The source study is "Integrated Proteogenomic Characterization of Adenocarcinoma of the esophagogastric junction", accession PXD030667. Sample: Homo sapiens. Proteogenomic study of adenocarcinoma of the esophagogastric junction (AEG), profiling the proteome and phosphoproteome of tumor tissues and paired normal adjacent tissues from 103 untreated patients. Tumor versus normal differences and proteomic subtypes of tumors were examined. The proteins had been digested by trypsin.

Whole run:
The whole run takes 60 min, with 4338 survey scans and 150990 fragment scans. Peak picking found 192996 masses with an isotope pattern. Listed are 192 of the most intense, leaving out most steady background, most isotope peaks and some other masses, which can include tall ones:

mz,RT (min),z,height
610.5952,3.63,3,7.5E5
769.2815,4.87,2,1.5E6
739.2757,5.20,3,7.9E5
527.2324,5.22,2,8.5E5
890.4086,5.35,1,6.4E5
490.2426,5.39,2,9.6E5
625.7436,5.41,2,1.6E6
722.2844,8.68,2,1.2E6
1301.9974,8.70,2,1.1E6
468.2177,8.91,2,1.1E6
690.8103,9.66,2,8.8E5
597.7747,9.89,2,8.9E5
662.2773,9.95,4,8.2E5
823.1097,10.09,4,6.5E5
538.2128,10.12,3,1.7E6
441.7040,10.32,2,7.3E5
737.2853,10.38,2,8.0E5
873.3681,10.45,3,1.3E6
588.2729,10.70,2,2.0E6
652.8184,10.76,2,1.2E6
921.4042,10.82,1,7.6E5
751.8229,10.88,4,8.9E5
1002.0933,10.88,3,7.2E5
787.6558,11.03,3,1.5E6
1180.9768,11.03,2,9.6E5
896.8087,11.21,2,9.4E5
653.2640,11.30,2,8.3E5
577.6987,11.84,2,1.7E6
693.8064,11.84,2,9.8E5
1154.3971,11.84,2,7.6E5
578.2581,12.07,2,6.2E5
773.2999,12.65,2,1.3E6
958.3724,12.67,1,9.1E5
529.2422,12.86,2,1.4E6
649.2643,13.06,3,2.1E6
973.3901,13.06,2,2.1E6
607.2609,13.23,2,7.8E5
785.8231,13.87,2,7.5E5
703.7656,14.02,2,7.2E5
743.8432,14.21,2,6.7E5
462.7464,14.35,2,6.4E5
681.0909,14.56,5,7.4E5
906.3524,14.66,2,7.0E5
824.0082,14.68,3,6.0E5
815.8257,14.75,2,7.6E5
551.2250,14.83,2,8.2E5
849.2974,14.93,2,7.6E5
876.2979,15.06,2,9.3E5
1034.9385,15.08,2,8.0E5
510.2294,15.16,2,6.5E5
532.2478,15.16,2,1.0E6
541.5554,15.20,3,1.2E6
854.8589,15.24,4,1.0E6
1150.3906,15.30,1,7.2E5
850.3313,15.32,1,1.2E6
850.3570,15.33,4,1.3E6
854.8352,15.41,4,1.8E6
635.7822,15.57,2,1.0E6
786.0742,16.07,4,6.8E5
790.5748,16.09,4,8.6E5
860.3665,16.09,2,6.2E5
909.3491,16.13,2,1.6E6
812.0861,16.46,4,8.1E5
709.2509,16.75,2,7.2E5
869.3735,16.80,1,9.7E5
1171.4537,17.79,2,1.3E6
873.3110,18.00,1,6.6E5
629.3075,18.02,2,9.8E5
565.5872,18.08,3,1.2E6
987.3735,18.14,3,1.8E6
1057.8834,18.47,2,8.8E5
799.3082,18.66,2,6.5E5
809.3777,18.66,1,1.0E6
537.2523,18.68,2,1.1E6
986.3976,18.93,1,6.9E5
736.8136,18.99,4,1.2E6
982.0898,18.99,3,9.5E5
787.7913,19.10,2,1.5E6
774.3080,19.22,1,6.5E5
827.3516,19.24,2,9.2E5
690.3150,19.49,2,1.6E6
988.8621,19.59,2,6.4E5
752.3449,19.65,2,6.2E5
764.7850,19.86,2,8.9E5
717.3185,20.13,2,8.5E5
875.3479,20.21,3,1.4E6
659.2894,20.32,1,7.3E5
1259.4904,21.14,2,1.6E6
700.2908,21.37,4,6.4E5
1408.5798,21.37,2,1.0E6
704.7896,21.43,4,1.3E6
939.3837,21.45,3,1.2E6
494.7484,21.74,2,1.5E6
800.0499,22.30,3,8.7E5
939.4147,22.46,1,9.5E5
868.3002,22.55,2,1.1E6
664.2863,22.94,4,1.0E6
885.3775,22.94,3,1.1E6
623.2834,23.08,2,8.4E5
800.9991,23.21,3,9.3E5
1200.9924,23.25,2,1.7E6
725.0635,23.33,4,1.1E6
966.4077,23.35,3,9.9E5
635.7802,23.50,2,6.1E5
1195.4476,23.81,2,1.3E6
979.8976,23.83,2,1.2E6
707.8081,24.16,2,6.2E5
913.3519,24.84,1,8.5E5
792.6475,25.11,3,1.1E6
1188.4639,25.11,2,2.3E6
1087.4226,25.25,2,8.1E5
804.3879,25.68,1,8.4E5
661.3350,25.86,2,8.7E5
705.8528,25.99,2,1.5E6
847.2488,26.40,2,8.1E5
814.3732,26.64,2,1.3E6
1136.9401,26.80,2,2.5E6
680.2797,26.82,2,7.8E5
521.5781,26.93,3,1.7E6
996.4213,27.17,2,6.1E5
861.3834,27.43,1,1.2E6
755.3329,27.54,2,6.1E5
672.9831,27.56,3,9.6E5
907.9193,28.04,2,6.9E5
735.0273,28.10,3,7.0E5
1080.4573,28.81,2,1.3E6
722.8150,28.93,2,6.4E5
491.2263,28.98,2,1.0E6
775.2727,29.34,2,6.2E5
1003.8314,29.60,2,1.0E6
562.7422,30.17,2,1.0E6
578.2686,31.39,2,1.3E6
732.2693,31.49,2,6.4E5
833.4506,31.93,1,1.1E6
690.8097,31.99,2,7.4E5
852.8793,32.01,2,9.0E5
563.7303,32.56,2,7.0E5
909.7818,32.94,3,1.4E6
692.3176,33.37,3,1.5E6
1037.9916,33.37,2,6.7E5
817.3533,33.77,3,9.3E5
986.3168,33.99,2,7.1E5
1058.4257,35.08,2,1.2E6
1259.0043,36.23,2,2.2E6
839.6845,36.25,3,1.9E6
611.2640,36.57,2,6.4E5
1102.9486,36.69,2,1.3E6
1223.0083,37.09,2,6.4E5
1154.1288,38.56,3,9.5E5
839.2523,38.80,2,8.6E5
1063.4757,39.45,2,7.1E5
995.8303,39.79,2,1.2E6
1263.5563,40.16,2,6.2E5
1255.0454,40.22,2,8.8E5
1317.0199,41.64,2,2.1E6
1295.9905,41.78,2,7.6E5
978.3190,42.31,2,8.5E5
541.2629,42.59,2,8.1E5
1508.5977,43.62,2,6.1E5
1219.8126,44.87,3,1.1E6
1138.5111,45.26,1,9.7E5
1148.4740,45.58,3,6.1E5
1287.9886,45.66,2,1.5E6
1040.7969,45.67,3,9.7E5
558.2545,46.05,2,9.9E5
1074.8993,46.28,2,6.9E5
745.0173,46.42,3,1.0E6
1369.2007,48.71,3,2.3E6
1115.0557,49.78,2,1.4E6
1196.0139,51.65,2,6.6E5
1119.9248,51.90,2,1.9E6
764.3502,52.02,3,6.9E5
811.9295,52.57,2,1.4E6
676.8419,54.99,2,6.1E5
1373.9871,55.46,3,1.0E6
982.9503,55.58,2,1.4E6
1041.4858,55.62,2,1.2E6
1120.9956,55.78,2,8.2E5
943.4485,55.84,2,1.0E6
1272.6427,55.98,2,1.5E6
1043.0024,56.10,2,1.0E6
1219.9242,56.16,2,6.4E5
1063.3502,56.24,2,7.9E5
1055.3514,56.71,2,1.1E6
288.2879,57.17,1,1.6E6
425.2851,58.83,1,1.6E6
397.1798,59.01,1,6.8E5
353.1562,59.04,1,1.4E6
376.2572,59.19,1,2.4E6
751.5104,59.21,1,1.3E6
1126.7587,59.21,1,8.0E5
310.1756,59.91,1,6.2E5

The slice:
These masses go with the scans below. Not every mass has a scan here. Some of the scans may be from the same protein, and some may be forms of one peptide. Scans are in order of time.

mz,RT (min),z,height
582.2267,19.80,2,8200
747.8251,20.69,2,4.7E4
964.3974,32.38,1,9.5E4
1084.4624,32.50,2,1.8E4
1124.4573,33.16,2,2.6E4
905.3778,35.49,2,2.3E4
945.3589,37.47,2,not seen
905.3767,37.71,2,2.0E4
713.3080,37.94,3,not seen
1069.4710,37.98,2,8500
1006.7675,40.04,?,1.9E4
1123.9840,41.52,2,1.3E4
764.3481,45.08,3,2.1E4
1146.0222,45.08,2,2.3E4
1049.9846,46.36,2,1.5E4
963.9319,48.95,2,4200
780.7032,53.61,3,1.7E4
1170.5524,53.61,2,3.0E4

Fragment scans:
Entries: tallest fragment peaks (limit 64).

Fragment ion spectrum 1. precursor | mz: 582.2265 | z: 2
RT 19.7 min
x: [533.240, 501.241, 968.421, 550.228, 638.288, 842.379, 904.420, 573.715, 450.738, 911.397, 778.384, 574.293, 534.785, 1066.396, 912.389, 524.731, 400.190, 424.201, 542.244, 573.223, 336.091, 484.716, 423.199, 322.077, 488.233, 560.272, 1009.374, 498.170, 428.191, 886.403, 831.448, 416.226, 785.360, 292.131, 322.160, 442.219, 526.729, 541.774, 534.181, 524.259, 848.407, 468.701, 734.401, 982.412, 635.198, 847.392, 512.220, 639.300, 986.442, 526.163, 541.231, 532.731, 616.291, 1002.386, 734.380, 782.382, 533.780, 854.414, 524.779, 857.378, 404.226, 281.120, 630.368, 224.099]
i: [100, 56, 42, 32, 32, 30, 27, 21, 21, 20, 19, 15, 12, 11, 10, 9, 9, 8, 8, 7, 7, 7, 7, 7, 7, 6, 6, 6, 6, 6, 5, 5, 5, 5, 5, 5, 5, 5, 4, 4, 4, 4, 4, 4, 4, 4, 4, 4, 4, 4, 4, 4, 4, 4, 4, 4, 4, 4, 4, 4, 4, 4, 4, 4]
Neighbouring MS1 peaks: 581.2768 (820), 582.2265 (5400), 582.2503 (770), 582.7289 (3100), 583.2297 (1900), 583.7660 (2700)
Proposed sequence: PGS(ph)GFTNTM(ox)R (prob. 99%)
Peaks accounted for: 224.099 is b3-H3PO4; 281.120 is b4-H3PO4; 322.077 is b3; 423.199 is y3; 428.191 is b5-H3PO4; 484.716 is y9-H3PO4++; 498.170 is a5; 526.163 is b5; 533.240 is prec-H3PO4++; 550.228 is prec-CH4SO++; 573.223 is prec-H2O++; 573.715 is prec-NH3++; 574.293 is y5-CH4SO; 638.288 is y5; 778.384 is y7-CH4SO; 785.360 is y6; 842.379 is y7; 911.397 is y8-H3PO4; 968.421 is y9-H3PO4; 1009.374 is y8; 1066.396 is y9

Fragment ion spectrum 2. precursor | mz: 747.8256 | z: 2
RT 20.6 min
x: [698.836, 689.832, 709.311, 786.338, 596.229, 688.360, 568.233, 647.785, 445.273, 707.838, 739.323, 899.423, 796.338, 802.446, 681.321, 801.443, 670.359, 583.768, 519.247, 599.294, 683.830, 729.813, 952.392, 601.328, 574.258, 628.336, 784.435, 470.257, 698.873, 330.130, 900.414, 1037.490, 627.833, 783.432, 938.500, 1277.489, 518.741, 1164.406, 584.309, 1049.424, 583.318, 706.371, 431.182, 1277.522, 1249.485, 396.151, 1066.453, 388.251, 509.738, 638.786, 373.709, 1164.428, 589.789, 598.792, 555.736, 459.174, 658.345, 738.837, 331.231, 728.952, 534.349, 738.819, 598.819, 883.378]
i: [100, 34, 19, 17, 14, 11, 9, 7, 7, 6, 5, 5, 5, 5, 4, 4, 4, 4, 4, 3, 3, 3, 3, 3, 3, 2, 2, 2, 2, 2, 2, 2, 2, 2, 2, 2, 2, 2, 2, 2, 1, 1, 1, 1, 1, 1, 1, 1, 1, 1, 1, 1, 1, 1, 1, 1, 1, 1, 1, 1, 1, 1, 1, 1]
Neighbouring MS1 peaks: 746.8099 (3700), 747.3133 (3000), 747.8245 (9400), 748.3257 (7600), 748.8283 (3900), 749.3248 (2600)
Proposed sequence: AEEEHLSSS(ph)GGLAK (prob. 95%); AEEEHLSS(ph)SGGLAK (prob. 5%)
Same sequence; the site is what is uncertain.
Peaks accounted for under the best match: 330.130 is b3; 331.231 is y3; 388.251 is y4; 396.151 is internal EEH; 445.273 is y5; 459.174 is b4; 509.738 is y10-H2O++; 518.741 is y10++; 568.233 is a5; 574.258 is y11-H2O++; 596.229 is b5; 598.792 is y12-H3PO4++; 601.328 is y7-H3PO4; 638.786 is y12-H2O++; 647.785 is y12++; 681.321 is a6; 688.360 is y8-H3PO4; 698.836 is prec-H3PO4++; 709.311 is b6; 738.819 is prec-H2O++; 739.323 is prec-NH3++; 786.338 is y8; 796.338 is b7; 801.443 is y9-H3PO4; 883.378 is b8; 899.423 is y9; 938.500 is y10-H3PO4; 952.392 is b9-H3PO4; 1066.453 is b11-H3PO4; 1164.428 is b11; 1277.489 is b12; 1277.522 is y12-NH3

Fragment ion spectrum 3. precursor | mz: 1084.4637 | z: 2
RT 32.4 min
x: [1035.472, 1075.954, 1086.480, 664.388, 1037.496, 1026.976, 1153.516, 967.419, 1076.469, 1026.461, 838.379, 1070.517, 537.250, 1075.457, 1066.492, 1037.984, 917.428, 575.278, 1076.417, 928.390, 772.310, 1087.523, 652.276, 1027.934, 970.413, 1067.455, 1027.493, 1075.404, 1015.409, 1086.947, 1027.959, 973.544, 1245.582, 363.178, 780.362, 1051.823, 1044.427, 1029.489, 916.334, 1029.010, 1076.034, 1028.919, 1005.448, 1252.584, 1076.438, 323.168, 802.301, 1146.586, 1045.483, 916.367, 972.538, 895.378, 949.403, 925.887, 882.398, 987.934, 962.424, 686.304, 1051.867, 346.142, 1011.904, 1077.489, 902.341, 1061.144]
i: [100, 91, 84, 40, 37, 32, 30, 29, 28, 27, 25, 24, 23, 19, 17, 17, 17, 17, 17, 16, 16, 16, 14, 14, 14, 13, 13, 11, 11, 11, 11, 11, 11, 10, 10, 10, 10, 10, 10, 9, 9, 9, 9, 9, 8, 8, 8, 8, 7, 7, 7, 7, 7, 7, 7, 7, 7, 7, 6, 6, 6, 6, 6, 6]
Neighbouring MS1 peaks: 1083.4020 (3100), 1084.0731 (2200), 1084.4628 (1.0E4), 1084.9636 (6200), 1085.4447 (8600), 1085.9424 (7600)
Proposed sequence: ETKS(ph)FENVSVESVDSSSEK (prob. 75%); ET(ph)KSFENVSVESVDSSSEK (prob. 25%)
Same sequence; the site is what is uncertain.
Peaks accounted for under the best match: 537.250 is y5; 575.278 is b5-H3PO4; 652.276 is y6; 802.301 is b6; 838.379 is y8; 916.334 is b7; 917.428 is b8-H3PO4; 949.403 is y9-H2O; 962.424 is b18-H3PO4++; 967.419 is y9; 1015.409 is b8; 1035.472 is prec-H3PO4++; 1066.492 is y10; 1075.457 is prec-H2O++; 1075.954 is prec-NH3++; 1153.516 is y11; 1252.584 is y12

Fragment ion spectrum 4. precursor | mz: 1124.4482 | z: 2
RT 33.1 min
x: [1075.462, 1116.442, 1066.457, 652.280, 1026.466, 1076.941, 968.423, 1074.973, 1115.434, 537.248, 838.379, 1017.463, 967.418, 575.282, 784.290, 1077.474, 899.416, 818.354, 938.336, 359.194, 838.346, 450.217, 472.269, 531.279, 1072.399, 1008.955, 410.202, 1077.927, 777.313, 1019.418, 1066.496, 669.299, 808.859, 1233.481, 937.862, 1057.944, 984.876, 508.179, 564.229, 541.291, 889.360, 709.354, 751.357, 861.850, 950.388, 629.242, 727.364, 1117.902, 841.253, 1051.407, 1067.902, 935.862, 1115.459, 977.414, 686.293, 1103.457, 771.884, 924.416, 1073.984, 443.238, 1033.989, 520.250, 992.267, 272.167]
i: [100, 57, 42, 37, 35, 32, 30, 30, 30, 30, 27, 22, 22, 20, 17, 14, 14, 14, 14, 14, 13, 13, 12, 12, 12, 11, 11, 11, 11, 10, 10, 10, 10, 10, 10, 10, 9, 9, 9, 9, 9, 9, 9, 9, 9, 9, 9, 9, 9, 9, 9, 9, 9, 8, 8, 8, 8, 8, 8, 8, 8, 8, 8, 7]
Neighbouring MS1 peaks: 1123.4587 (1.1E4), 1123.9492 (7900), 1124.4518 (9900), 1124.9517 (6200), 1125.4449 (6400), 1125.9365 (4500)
Proposed sequence: ETKS(ph)FENVS(ph)VESVDSSSEK (prob. 90%); ET(ph)KSFENVS(ph)VESVDSSSEK (prob. 5%)
Same sequence; the site is what is uncertain.
Peaks accounted for under the best match: 359.194 is b3; 450.217 is y4; 508.179 is b4-H2O; 537.248 is y5; 575.282 is b5-H3PO4; 652.280 is y6; 751.357 is y7; 784.290 is b6-H2O; 818.354 is b7-H3PO4; 838.379 is y8; 861.850 is y15++; 950.388 is y9-NH3; 967.418 is y9; 1051.407 is b18++; 1066.496 is y10; 1075.462 is prec-H3PO4++; 1115.434 is prec-H2O++; 1233.481 is y11

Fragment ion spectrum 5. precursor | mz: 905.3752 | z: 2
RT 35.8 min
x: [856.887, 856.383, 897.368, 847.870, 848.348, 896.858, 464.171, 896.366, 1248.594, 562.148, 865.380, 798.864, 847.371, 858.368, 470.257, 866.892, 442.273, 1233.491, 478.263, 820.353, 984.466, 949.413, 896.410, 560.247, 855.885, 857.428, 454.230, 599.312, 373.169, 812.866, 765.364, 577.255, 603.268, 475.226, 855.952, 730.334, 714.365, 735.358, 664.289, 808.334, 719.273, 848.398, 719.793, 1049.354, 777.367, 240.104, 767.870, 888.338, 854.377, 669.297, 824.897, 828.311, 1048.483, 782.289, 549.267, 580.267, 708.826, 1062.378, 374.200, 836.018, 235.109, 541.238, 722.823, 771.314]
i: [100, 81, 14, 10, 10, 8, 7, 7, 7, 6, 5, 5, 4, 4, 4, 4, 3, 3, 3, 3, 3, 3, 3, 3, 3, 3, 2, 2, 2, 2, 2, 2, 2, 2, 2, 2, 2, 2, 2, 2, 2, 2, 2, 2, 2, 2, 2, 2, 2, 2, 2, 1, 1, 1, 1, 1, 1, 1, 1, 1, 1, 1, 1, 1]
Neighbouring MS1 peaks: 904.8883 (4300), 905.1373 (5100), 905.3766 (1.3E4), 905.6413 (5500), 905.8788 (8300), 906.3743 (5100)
Proposed sequence: SFENVSVESVDSSS(ph)EK (prob. 25%); SFENVSVESVDSS(ph)SEK (prob. 20%); SFENVSVESVDS(ph)SSEK (prob. 20%); SFENVSVES(ph)VDSSSEK (prob. 20%)
Same sequence; the site is what is uncertain.
Peaks accounted for under the best match: 235.109 is b2; 549.267 is a5; 577.255 is b5; 664.289 is b6; 812.866 is y15-H3PO4++; 820.353 is y8-H3PO4; 856.383 is prec-H3PO4++; 856.887 is prec-H3PO4++ M+1; 896.366 is prec-H2O++; 896.858 is prec-NH3++; 897.368 is prec-NH3++ M+1; 949.413 is y9-H3PO4; 1048.483 is y10-H3PO4; 1233.491 is y11

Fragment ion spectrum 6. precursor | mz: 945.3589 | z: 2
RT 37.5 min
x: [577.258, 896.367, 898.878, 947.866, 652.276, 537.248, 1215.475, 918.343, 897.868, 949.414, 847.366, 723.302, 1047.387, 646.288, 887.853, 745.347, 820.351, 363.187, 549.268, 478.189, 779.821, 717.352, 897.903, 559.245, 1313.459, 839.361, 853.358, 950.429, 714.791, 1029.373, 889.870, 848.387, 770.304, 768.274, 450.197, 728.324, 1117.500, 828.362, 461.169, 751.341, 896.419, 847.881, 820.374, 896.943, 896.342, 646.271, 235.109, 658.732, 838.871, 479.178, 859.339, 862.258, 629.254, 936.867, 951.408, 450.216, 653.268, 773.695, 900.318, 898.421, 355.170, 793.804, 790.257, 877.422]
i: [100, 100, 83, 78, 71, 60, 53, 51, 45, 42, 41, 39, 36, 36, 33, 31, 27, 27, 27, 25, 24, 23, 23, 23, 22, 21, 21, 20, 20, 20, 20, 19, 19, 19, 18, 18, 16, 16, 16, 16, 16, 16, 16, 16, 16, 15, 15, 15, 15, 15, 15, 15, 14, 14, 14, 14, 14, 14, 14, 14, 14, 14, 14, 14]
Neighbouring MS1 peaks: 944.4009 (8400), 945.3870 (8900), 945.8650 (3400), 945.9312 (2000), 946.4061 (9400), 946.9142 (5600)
Against scan 4, the neutral mass is about 358.18 Da lighter. Shared peaks include that scan's y4, y5, y6 and y7.
Proposed sequence: SFENVS(ph)VES(ph)VDSSSEK (prob. 99%)
Peaks accounted for: 235.109 is b2; 363.187 is y3; 450.197 is a4; 450.216 is y4; 461.169 is b4-NH3; 478.189 is b4; 537.248 is y5; 549.268 is a5; 559.245 is b5-H2O; 577.258 is b5; 646.288 is b6-H3PO4; 652.276 is y6; 714.791 is y13-H3PO4++; 745.347 is b7-H3PO4; 751.341 is y7; 820.374 is y8-H3PO4; 896.367 is prec-H3PO4++; 900.318 is y8-H2O; 918.343 is y8; 949.414 is y9-H3PO4; 1029.373 is y9-H2O; 1047.387 is y9; 1215.475 is y11-H3PO4; 1313.459 is y11

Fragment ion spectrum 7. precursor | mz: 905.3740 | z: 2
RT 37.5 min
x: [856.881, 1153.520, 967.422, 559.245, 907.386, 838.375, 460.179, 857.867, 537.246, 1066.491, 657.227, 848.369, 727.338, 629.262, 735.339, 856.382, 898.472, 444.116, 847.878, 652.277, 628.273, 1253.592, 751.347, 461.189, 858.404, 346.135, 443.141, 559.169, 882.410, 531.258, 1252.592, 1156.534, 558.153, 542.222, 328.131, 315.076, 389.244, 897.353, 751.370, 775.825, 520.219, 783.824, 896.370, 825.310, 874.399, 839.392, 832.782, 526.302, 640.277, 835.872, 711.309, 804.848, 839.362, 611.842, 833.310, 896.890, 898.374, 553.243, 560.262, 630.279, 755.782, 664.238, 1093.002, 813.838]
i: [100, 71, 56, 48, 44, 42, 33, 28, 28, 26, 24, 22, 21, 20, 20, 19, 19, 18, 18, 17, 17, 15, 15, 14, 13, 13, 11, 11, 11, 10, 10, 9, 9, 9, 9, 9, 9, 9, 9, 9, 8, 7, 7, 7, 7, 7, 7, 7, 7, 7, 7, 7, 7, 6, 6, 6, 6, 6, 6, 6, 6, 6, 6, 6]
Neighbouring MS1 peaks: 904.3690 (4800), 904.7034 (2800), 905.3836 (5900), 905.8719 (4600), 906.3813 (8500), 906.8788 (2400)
Relative to scan 6, this peptide measures about 79.97 Da lighter. Recurring here: scan 6's y5, y6 and y7. Shifted by that mass: that scan's y8 to 838.375, y9 to 967.422.
Proposed sequence: S(ph)FENVSVESVDSSSEK (prob. 99%)
Peaks accounted for: 315.076 is b2; 346.135 is b3-H3PO4; 444.116 is b3; 460.179 is b4-H3PO4; 520.219 is y5-NH3; 537.246 is y5; 558.153 is b4; 559.245 is b5-H3PO4; 652.277 is y6; 657.227 is b5; 751.347 is y7; 825.310 is b7-H2O; 838.375 is y8; 856.382 is prec-H3PO4++; 874.399 is b8-H3PO4; 896.370 is prec-H2O++; 967.422 is y9; 1066.491 is y10; 1153.520 is y11; 1252.592 is y12

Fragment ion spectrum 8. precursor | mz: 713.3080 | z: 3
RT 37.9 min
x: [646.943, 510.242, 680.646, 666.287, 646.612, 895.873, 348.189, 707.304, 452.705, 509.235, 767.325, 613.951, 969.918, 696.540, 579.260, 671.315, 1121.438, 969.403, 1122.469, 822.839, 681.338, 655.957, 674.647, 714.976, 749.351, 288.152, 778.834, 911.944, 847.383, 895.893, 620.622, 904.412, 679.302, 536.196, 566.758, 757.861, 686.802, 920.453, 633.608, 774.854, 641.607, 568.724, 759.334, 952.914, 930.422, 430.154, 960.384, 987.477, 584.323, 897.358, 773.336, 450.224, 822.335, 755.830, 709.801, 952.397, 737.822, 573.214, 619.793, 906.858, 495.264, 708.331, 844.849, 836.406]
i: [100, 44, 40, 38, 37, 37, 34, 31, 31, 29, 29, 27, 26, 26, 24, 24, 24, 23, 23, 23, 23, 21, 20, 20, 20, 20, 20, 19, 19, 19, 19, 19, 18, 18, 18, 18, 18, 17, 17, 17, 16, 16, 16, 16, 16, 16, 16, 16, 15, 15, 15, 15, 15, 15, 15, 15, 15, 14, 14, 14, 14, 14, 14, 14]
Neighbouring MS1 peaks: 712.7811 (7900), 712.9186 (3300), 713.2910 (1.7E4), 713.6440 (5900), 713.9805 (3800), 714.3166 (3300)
Proposed sequence: SLFFSS(ph)KEDIHTSESESK (prob. 80%); SLFFS(ph)SKEDIHTSESESK (prob. 20%)
Same sequence; the site is what is uncertain.
Peaks accounted for under the best match: 348.189 is b3; 450.224 is y4; 452.705 is y8++; 495.264 is b4; 566.758 is y10++; 579.260 is y5; 646.612 is y16+++; 666.287 is y6; 680.646 is prec-H3PO4+++; 686.802 is y12-NH3++; 707.304 is prec-H2O+++; 778.834 is y13++; 822.335 is y14++; 822.839 is y14++ M+1; 844.849 is b14++; 895.873 is y15++; 904.412 is y8; 952.914 is b16++; 969.403 is y16++; 1121.438 is b9

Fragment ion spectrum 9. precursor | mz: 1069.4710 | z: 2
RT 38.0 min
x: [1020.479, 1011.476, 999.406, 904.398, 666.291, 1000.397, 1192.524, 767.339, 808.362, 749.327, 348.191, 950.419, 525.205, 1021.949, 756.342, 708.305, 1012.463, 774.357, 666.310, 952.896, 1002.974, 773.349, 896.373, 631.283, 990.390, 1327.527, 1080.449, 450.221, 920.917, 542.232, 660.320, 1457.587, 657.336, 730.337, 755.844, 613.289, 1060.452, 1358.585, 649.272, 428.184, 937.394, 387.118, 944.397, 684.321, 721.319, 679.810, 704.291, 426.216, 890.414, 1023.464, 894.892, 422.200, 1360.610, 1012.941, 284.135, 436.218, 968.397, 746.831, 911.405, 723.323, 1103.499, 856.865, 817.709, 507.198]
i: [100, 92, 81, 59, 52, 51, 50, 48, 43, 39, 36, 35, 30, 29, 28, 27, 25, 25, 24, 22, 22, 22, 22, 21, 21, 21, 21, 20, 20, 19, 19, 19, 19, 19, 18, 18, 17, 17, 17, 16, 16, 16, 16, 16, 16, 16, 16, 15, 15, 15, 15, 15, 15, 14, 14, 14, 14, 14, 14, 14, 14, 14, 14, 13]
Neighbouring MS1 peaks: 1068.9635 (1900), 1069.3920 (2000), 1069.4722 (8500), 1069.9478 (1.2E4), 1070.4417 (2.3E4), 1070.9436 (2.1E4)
Proposed sequence: SLFFSS(ph)KEDIHTSESESK (prob. 60%); SLFFS(ph)SKEDIHTSESESK (prob. 35%)
Same sequence; the site is what is uncertain.
Peaks accounted for under the best match: 348.191 is b3; 450.221 is y4; 631.283 is y11++; 666.291 is y6; 749.327 is y7-H2O; 767.339 is y7; 773.349 is y14-H3PO4++; 904.398 is y8; 952.896 is b16++; 1020.479 is prec-H3PO4++; 1060.452 is prec-H2O++

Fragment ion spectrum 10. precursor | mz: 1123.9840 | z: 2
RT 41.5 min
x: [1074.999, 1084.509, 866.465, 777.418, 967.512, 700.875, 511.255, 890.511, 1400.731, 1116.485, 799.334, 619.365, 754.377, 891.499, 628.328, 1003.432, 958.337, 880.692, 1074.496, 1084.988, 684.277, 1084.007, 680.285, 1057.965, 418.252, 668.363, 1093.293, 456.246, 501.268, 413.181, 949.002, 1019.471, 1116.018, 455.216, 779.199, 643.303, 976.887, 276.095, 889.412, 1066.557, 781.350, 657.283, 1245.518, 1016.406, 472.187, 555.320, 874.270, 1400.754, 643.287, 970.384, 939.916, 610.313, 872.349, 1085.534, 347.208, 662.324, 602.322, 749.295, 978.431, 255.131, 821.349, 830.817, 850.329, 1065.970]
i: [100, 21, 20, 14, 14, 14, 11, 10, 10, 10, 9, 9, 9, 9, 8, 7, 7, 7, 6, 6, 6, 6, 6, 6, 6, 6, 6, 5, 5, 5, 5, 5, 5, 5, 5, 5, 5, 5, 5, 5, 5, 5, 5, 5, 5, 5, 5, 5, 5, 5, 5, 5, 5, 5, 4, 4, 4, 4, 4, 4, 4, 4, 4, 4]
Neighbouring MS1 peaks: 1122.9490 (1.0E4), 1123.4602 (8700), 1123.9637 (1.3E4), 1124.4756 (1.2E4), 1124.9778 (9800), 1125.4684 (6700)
Proposed sequence: IEEDRC(cam)S(ph)NSADITGPSFIR (prob. 55%); IEEDRC(cam)SNS(ph)ADITGPSFIR (prob. 35%)
Same sequence; the site is what is uncertain.
Peaks accounted for under the best match: 418.252 is y3-NH3; 602.322 is y5-NH3; 619.365 is y5; 643.303 is b5; 777.418 is y7; 872.349 is b7-H3PO4; 889.412 is y16-H3PO4++; 890.511 is y8; 1074.999 is prec-H3PO4++

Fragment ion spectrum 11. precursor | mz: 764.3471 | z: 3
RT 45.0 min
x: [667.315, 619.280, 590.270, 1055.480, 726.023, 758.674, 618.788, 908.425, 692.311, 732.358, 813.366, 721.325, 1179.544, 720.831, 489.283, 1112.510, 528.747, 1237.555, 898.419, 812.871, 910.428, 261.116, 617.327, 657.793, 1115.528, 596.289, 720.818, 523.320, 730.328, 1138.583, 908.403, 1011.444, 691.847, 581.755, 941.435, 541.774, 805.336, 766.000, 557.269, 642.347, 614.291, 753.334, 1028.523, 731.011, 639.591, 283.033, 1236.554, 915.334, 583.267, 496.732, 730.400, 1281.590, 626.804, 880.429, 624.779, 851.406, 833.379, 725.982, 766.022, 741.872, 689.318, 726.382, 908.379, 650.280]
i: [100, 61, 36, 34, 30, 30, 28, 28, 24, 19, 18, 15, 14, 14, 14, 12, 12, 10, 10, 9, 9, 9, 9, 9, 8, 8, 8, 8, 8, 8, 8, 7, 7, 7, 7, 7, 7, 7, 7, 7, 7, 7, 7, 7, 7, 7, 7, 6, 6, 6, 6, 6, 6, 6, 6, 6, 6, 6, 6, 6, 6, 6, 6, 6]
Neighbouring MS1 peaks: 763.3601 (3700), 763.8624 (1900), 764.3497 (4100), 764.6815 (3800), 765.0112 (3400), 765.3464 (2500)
Proposed sequence: HLNSSQPSGFGPANS(ph)LEDVVR (prob. 90%)
Peaks accounted for: 581.755 is y10-NH3++; 590.270 is y10++; 596.289 is b12-H2O++; 617.327 is y5; 618.788 is y11++; 650.280 is b6-NH3; 667.315 is b6; 689.318 is b14-NH3++; 692.311 is y12++; 720.831 is y13++; 730.400 is y6; 758.674 is prec-NH3+++; 812.871 is y15++; 813.366 is y15++ M+1; 833.379 is b8-H2O; 851.406 is b8; 880.429 is a9; 908.425 is b9; 1011.444 is y8; 1028.523 is y20-H3PO4++; 1055.480 is b10; 1112.510 is b11; 1138.583 is y11-H3PO4; 1179.544 is y10; 1236.554 is y11

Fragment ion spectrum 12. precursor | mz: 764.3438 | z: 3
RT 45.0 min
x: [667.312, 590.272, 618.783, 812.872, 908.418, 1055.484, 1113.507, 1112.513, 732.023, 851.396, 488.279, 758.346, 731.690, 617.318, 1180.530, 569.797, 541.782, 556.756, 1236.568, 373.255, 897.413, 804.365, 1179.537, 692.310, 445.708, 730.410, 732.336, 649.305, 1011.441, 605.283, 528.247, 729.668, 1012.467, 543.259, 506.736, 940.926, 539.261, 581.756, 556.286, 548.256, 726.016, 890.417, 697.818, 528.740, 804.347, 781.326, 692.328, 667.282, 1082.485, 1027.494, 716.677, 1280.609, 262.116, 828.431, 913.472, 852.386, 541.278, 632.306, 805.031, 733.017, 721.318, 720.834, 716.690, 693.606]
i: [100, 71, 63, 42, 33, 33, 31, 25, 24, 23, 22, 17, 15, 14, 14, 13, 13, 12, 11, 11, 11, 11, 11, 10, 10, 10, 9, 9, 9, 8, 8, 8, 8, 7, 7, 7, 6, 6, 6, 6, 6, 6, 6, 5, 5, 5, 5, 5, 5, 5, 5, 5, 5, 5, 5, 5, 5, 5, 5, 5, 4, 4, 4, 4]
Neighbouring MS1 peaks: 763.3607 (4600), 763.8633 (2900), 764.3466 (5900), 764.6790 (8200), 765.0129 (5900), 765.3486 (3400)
The same precursor as scan 11 and at about the same time. Recurring here: that scan's y8, y10, y10++, y11, y11++, y12++, y13++ and y15++.
Proposed sequence: HLNSSQPSGFGPANS(ph)LEDVVR (prob. 99%)
Peaks accounted for: 262.116 is internal GFG; 373.255 is y3; 445.708 is b9-H2O++; 488.279 is y4; 528.247 is b10++; 539.261 is b5; 541.278 is y10-H3PO4++; 543.259 is internal PSGFGP; 548.256 is b11-NH3++; 556.756 is b11++; 569.797 is y11-H3PO4++; 581.756 is y10-NH3++; 590.272 is y10++; 605.283 is b12++; 617.318 is y5; 618.783 is y11++; 649.305 is b6-H2O; 667.312 is b6; 692.310 is y12++; 697.818 is b14++; 720.834 is y13++; 730.410 is y6; 731.690 is prec-H3PO4+++; 732.023 is prec-H3PO4+++ M+1; 732.336 is b15-H3PO4++; 758.346 is prec-H2O+++; 781.326 is b15++; 804.365 is y15-NH3++; 812.872 is y15++; 851.396 is b8; 890.417 is b9-H2O; 897.413 is y7; 908.418 is b9; 913.472 is y8-H3PO4; 1011.441 is y8; 1027.494 is a10; 1055.484 is b10; 1082.485 is y9; 1112.513 is b11; 1113.507 is b11 M+1; 1179.537 is y10; 1180.530 is y10 M+1; 1236.568 is y11; 1280.609 is b13

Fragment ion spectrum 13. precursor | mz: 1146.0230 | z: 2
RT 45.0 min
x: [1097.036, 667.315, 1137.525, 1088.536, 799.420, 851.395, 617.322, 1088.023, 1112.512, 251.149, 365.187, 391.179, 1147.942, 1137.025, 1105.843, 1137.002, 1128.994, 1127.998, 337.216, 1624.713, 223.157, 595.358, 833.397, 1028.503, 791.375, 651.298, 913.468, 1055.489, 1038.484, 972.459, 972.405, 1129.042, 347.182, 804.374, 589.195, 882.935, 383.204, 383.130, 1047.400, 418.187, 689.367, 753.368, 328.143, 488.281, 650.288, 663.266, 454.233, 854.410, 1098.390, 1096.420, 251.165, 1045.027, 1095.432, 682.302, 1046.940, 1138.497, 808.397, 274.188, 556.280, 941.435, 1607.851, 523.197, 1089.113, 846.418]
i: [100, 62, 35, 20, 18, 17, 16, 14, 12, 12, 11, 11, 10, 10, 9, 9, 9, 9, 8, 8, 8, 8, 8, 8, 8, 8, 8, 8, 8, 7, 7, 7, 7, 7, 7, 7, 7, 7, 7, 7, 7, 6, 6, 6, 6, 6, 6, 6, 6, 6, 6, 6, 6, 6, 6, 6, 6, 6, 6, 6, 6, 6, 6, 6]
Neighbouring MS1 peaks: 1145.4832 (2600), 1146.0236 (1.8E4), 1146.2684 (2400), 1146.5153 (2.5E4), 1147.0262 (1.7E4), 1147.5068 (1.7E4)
The same neutral mass as scan 11, in a different charge state and at about the same time. Shared peaks include scan 11's b6, b8, b10, b11 and y5.
Proposed sequence: HLNSSQPSGFGPANS(ph)LEDVVR (prob. 99%)
Peaks accounted for: 223.157 is a2; 251.149 is b2; 274.188 is y2; 347.182 is b3-H2O; 365.187 is b3; 488.281 is y4; 617.322 is y5; 650.288 is b6-NH3; 667.315 is b6; 799.420 is y7-H3PO4; 833.397 is b8-H2O; 851.395 is b8; 913.468 is y8-H3PO4; 1028.503 is y20-H3PO4++; 1055.489 is b10; 1097.036 is prec-H3PO4++; 1112.512 is b11; 1137.025 is prec-H2O++; 1137.525 is prec-NH3++; 1624.713 is y15

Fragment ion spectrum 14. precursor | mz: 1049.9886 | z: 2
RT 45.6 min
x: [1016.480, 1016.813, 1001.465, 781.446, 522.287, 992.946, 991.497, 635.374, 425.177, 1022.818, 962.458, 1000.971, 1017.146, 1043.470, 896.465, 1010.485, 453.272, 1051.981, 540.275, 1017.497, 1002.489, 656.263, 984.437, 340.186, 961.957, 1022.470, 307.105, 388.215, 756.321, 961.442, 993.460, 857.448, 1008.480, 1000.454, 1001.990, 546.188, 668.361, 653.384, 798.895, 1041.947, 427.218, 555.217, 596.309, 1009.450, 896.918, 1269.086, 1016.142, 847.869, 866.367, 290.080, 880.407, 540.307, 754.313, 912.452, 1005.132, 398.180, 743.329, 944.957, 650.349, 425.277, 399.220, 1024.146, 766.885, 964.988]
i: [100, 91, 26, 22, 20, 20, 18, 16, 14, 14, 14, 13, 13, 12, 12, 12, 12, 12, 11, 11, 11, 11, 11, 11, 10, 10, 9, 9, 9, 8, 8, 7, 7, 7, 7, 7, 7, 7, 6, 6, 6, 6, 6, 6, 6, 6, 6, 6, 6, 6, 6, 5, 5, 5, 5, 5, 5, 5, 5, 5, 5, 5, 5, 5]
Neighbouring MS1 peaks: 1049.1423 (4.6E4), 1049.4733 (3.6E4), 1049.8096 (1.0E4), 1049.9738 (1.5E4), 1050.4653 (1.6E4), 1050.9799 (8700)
Proposed sequence: unknown

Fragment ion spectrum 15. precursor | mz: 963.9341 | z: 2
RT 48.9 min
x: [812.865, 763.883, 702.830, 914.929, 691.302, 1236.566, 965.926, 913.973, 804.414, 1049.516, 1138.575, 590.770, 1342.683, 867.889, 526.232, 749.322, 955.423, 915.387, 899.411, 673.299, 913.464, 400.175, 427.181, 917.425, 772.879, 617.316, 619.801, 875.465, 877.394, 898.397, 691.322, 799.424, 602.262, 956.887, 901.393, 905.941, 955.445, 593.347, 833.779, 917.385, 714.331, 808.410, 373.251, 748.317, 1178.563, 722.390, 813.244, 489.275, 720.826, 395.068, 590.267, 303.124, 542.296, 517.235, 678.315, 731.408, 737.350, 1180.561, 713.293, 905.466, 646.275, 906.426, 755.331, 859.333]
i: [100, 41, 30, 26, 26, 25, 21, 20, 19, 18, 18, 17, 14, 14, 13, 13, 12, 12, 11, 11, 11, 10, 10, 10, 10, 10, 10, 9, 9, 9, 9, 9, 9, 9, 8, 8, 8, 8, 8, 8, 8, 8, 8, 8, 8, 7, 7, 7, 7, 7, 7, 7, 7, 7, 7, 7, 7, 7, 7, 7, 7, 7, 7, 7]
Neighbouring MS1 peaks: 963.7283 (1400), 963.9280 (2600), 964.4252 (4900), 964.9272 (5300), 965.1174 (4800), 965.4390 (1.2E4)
Against scan 12, this peptide measures about 364.16 Da lighter. The peaks in common include that scan's y3, y5, y10++, y11, y13++ and y15++.
Proposed sequence: SSQPSGFGPANS(ph)LEDVVR (prob. 99%)
Peaks accounted for: 303.124 is b3; 373.251 is y3; 400.175 is b4; 526.232 is b6-H2O; 590.267 is y10++; 617.316 is y5; 673.299 is b7-H2O; 691.302 is b7; 720.826 is y13++; 748.317 is b8; 755.331 is y14-H2O++; 763.883 is y15-H3PO4++; 799.424 is y7-H3PO4; 812.865 is y15++; 867.889 is y16-H2O++; 898.397 is b10-H2O; 913.464 is y8-H3PO4; 914.929 is prec-H3PO4++; 955.423 is prec-NH3++; 1138.575 is y11-H3PO4; 1236.566 is y11; 1342.683 is y13-H3PO4

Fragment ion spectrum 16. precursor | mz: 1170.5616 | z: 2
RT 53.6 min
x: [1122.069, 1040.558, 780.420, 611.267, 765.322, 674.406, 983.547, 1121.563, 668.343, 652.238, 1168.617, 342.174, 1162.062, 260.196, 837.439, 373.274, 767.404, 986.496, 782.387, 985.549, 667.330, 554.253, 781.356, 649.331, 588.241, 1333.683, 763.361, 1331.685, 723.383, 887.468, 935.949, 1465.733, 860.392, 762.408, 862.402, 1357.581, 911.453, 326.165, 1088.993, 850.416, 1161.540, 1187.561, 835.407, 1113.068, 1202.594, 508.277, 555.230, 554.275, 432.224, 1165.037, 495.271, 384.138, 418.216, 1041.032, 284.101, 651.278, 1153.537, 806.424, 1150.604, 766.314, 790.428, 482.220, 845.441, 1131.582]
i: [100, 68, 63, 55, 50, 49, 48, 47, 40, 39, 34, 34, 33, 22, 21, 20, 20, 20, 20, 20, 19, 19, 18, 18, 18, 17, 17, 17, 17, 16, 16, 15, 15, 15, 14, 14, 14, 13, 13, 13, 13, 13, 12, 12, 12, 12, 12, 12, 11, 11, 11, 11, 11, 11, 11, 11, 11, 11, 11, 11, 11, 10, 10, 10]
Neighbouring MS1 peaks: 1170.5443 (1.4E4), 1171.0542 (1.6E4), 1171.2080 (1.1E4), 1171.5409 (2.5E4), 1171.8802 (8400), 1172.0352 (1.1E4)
Proposed sequence: GSKS(ph)PDLLMYQGPPDTAEIIK (prob. 90%); GS(ph)KSPDLLMYQGPPDTAEIIK (prob. 5%)
Same sequence; the site is what is uncertain.
Peaks accounted for under the best match: 260.196 is y2; 342.174 is b4-H3PO4; 373.274 is y3; 482.220 is internal PPDTA; 554.253 is b6-H3PO4; 611.267 is internal PPDTAE; 652.238 is b6; 667.330 is b7-H3PO4; 674.406 is y6; 765.322 is b7; 780.420 is b8-H3PO4; 835.407 is b16-H3PO4++; 860.392 is b8-H2O; 911.453 is b9-H3PO4; 983.547 is y9; 1040.558 is y10; 1088.993 is b20-NH3++; 1121.563 is prec-H3PO4++; 1122.069 is prec-H3PO4++ M+1; 1150.604 is y11-H2O; 1161.540 is prec-H2O++; 1162.062 is prec-NH3++; 1168.617 is y11; 1202.594 is b11-H3PO4; 1331.685 is y12; 1357.581 is b12

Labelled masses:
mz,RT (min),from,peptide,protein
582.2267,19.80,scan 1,PGS(ph)GFTNTM(ox)R,PKM
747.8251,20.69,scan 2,AEEEHLSSS(ph)GGLAK (site uncertain),ARHGAP29
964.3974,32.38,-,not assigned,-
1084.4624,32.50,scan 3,ETKS(ph)FENVSVESVDSSSEK (site uncertain),ARHGAP29
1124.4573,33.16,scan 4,ETKS(ph)FENVS(ph)VESVDSSSEK (site uncertain),ARHGAP29
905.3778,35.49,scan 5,SFENVSVESVDSSS(ph)EK (site uncertain),ARHGAP29
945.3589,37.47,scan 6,SFENVS(ph)VES(ph)VDSSSEK,ARHGAP29
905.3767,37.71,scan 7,S(ph)FENVSVESVDSSSEK,ARHGAP29
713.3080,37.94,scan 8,SLFFSS(ph)KEDIHTSESESK (site uncertain),ARHGAP29
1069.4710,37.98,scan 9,SLFFSS(ph)KEDIHTSESESK (site uncertain),ARHGAP29
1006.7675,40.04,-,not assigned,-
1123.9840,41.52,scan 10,IEEDRC(cam)S(ph)NSADITGPSFIR (site uncertain),ARHGAP29
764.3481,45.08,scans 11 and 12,HLNSSQPSGFGPANS(ph)LEDVVR,ARHGAP29
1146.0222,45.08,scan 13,HLNSSQPSGFGPANS(ph)LEDVVR,ARHGAP29
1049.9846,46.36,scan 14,not assigned,-
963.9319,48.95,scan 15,SSQPSGFGPANS(ph)LEDVVR,ARHGAP29
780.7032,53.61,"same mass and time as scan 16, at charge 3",GSKS(ph)PDLLMYQGPPDTAEIIK (site uncertain),KGD4
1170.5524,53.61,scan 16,GSKS(ph)PDLLMYQGPPDTAEIIK (site uncertain),KGD4

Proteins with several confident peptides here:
- Scans 2, 3, 4, 5, 6, 7, 8, 9, 10, 11, 12, 13 and 15: 7 peptides of Rho GTPase-activating protein 29 (ARHGAP29, Q52LW3). These scans cover residues 168-186, 349-362, 485-505, 513-531 and 925-942 of its 1261 residues.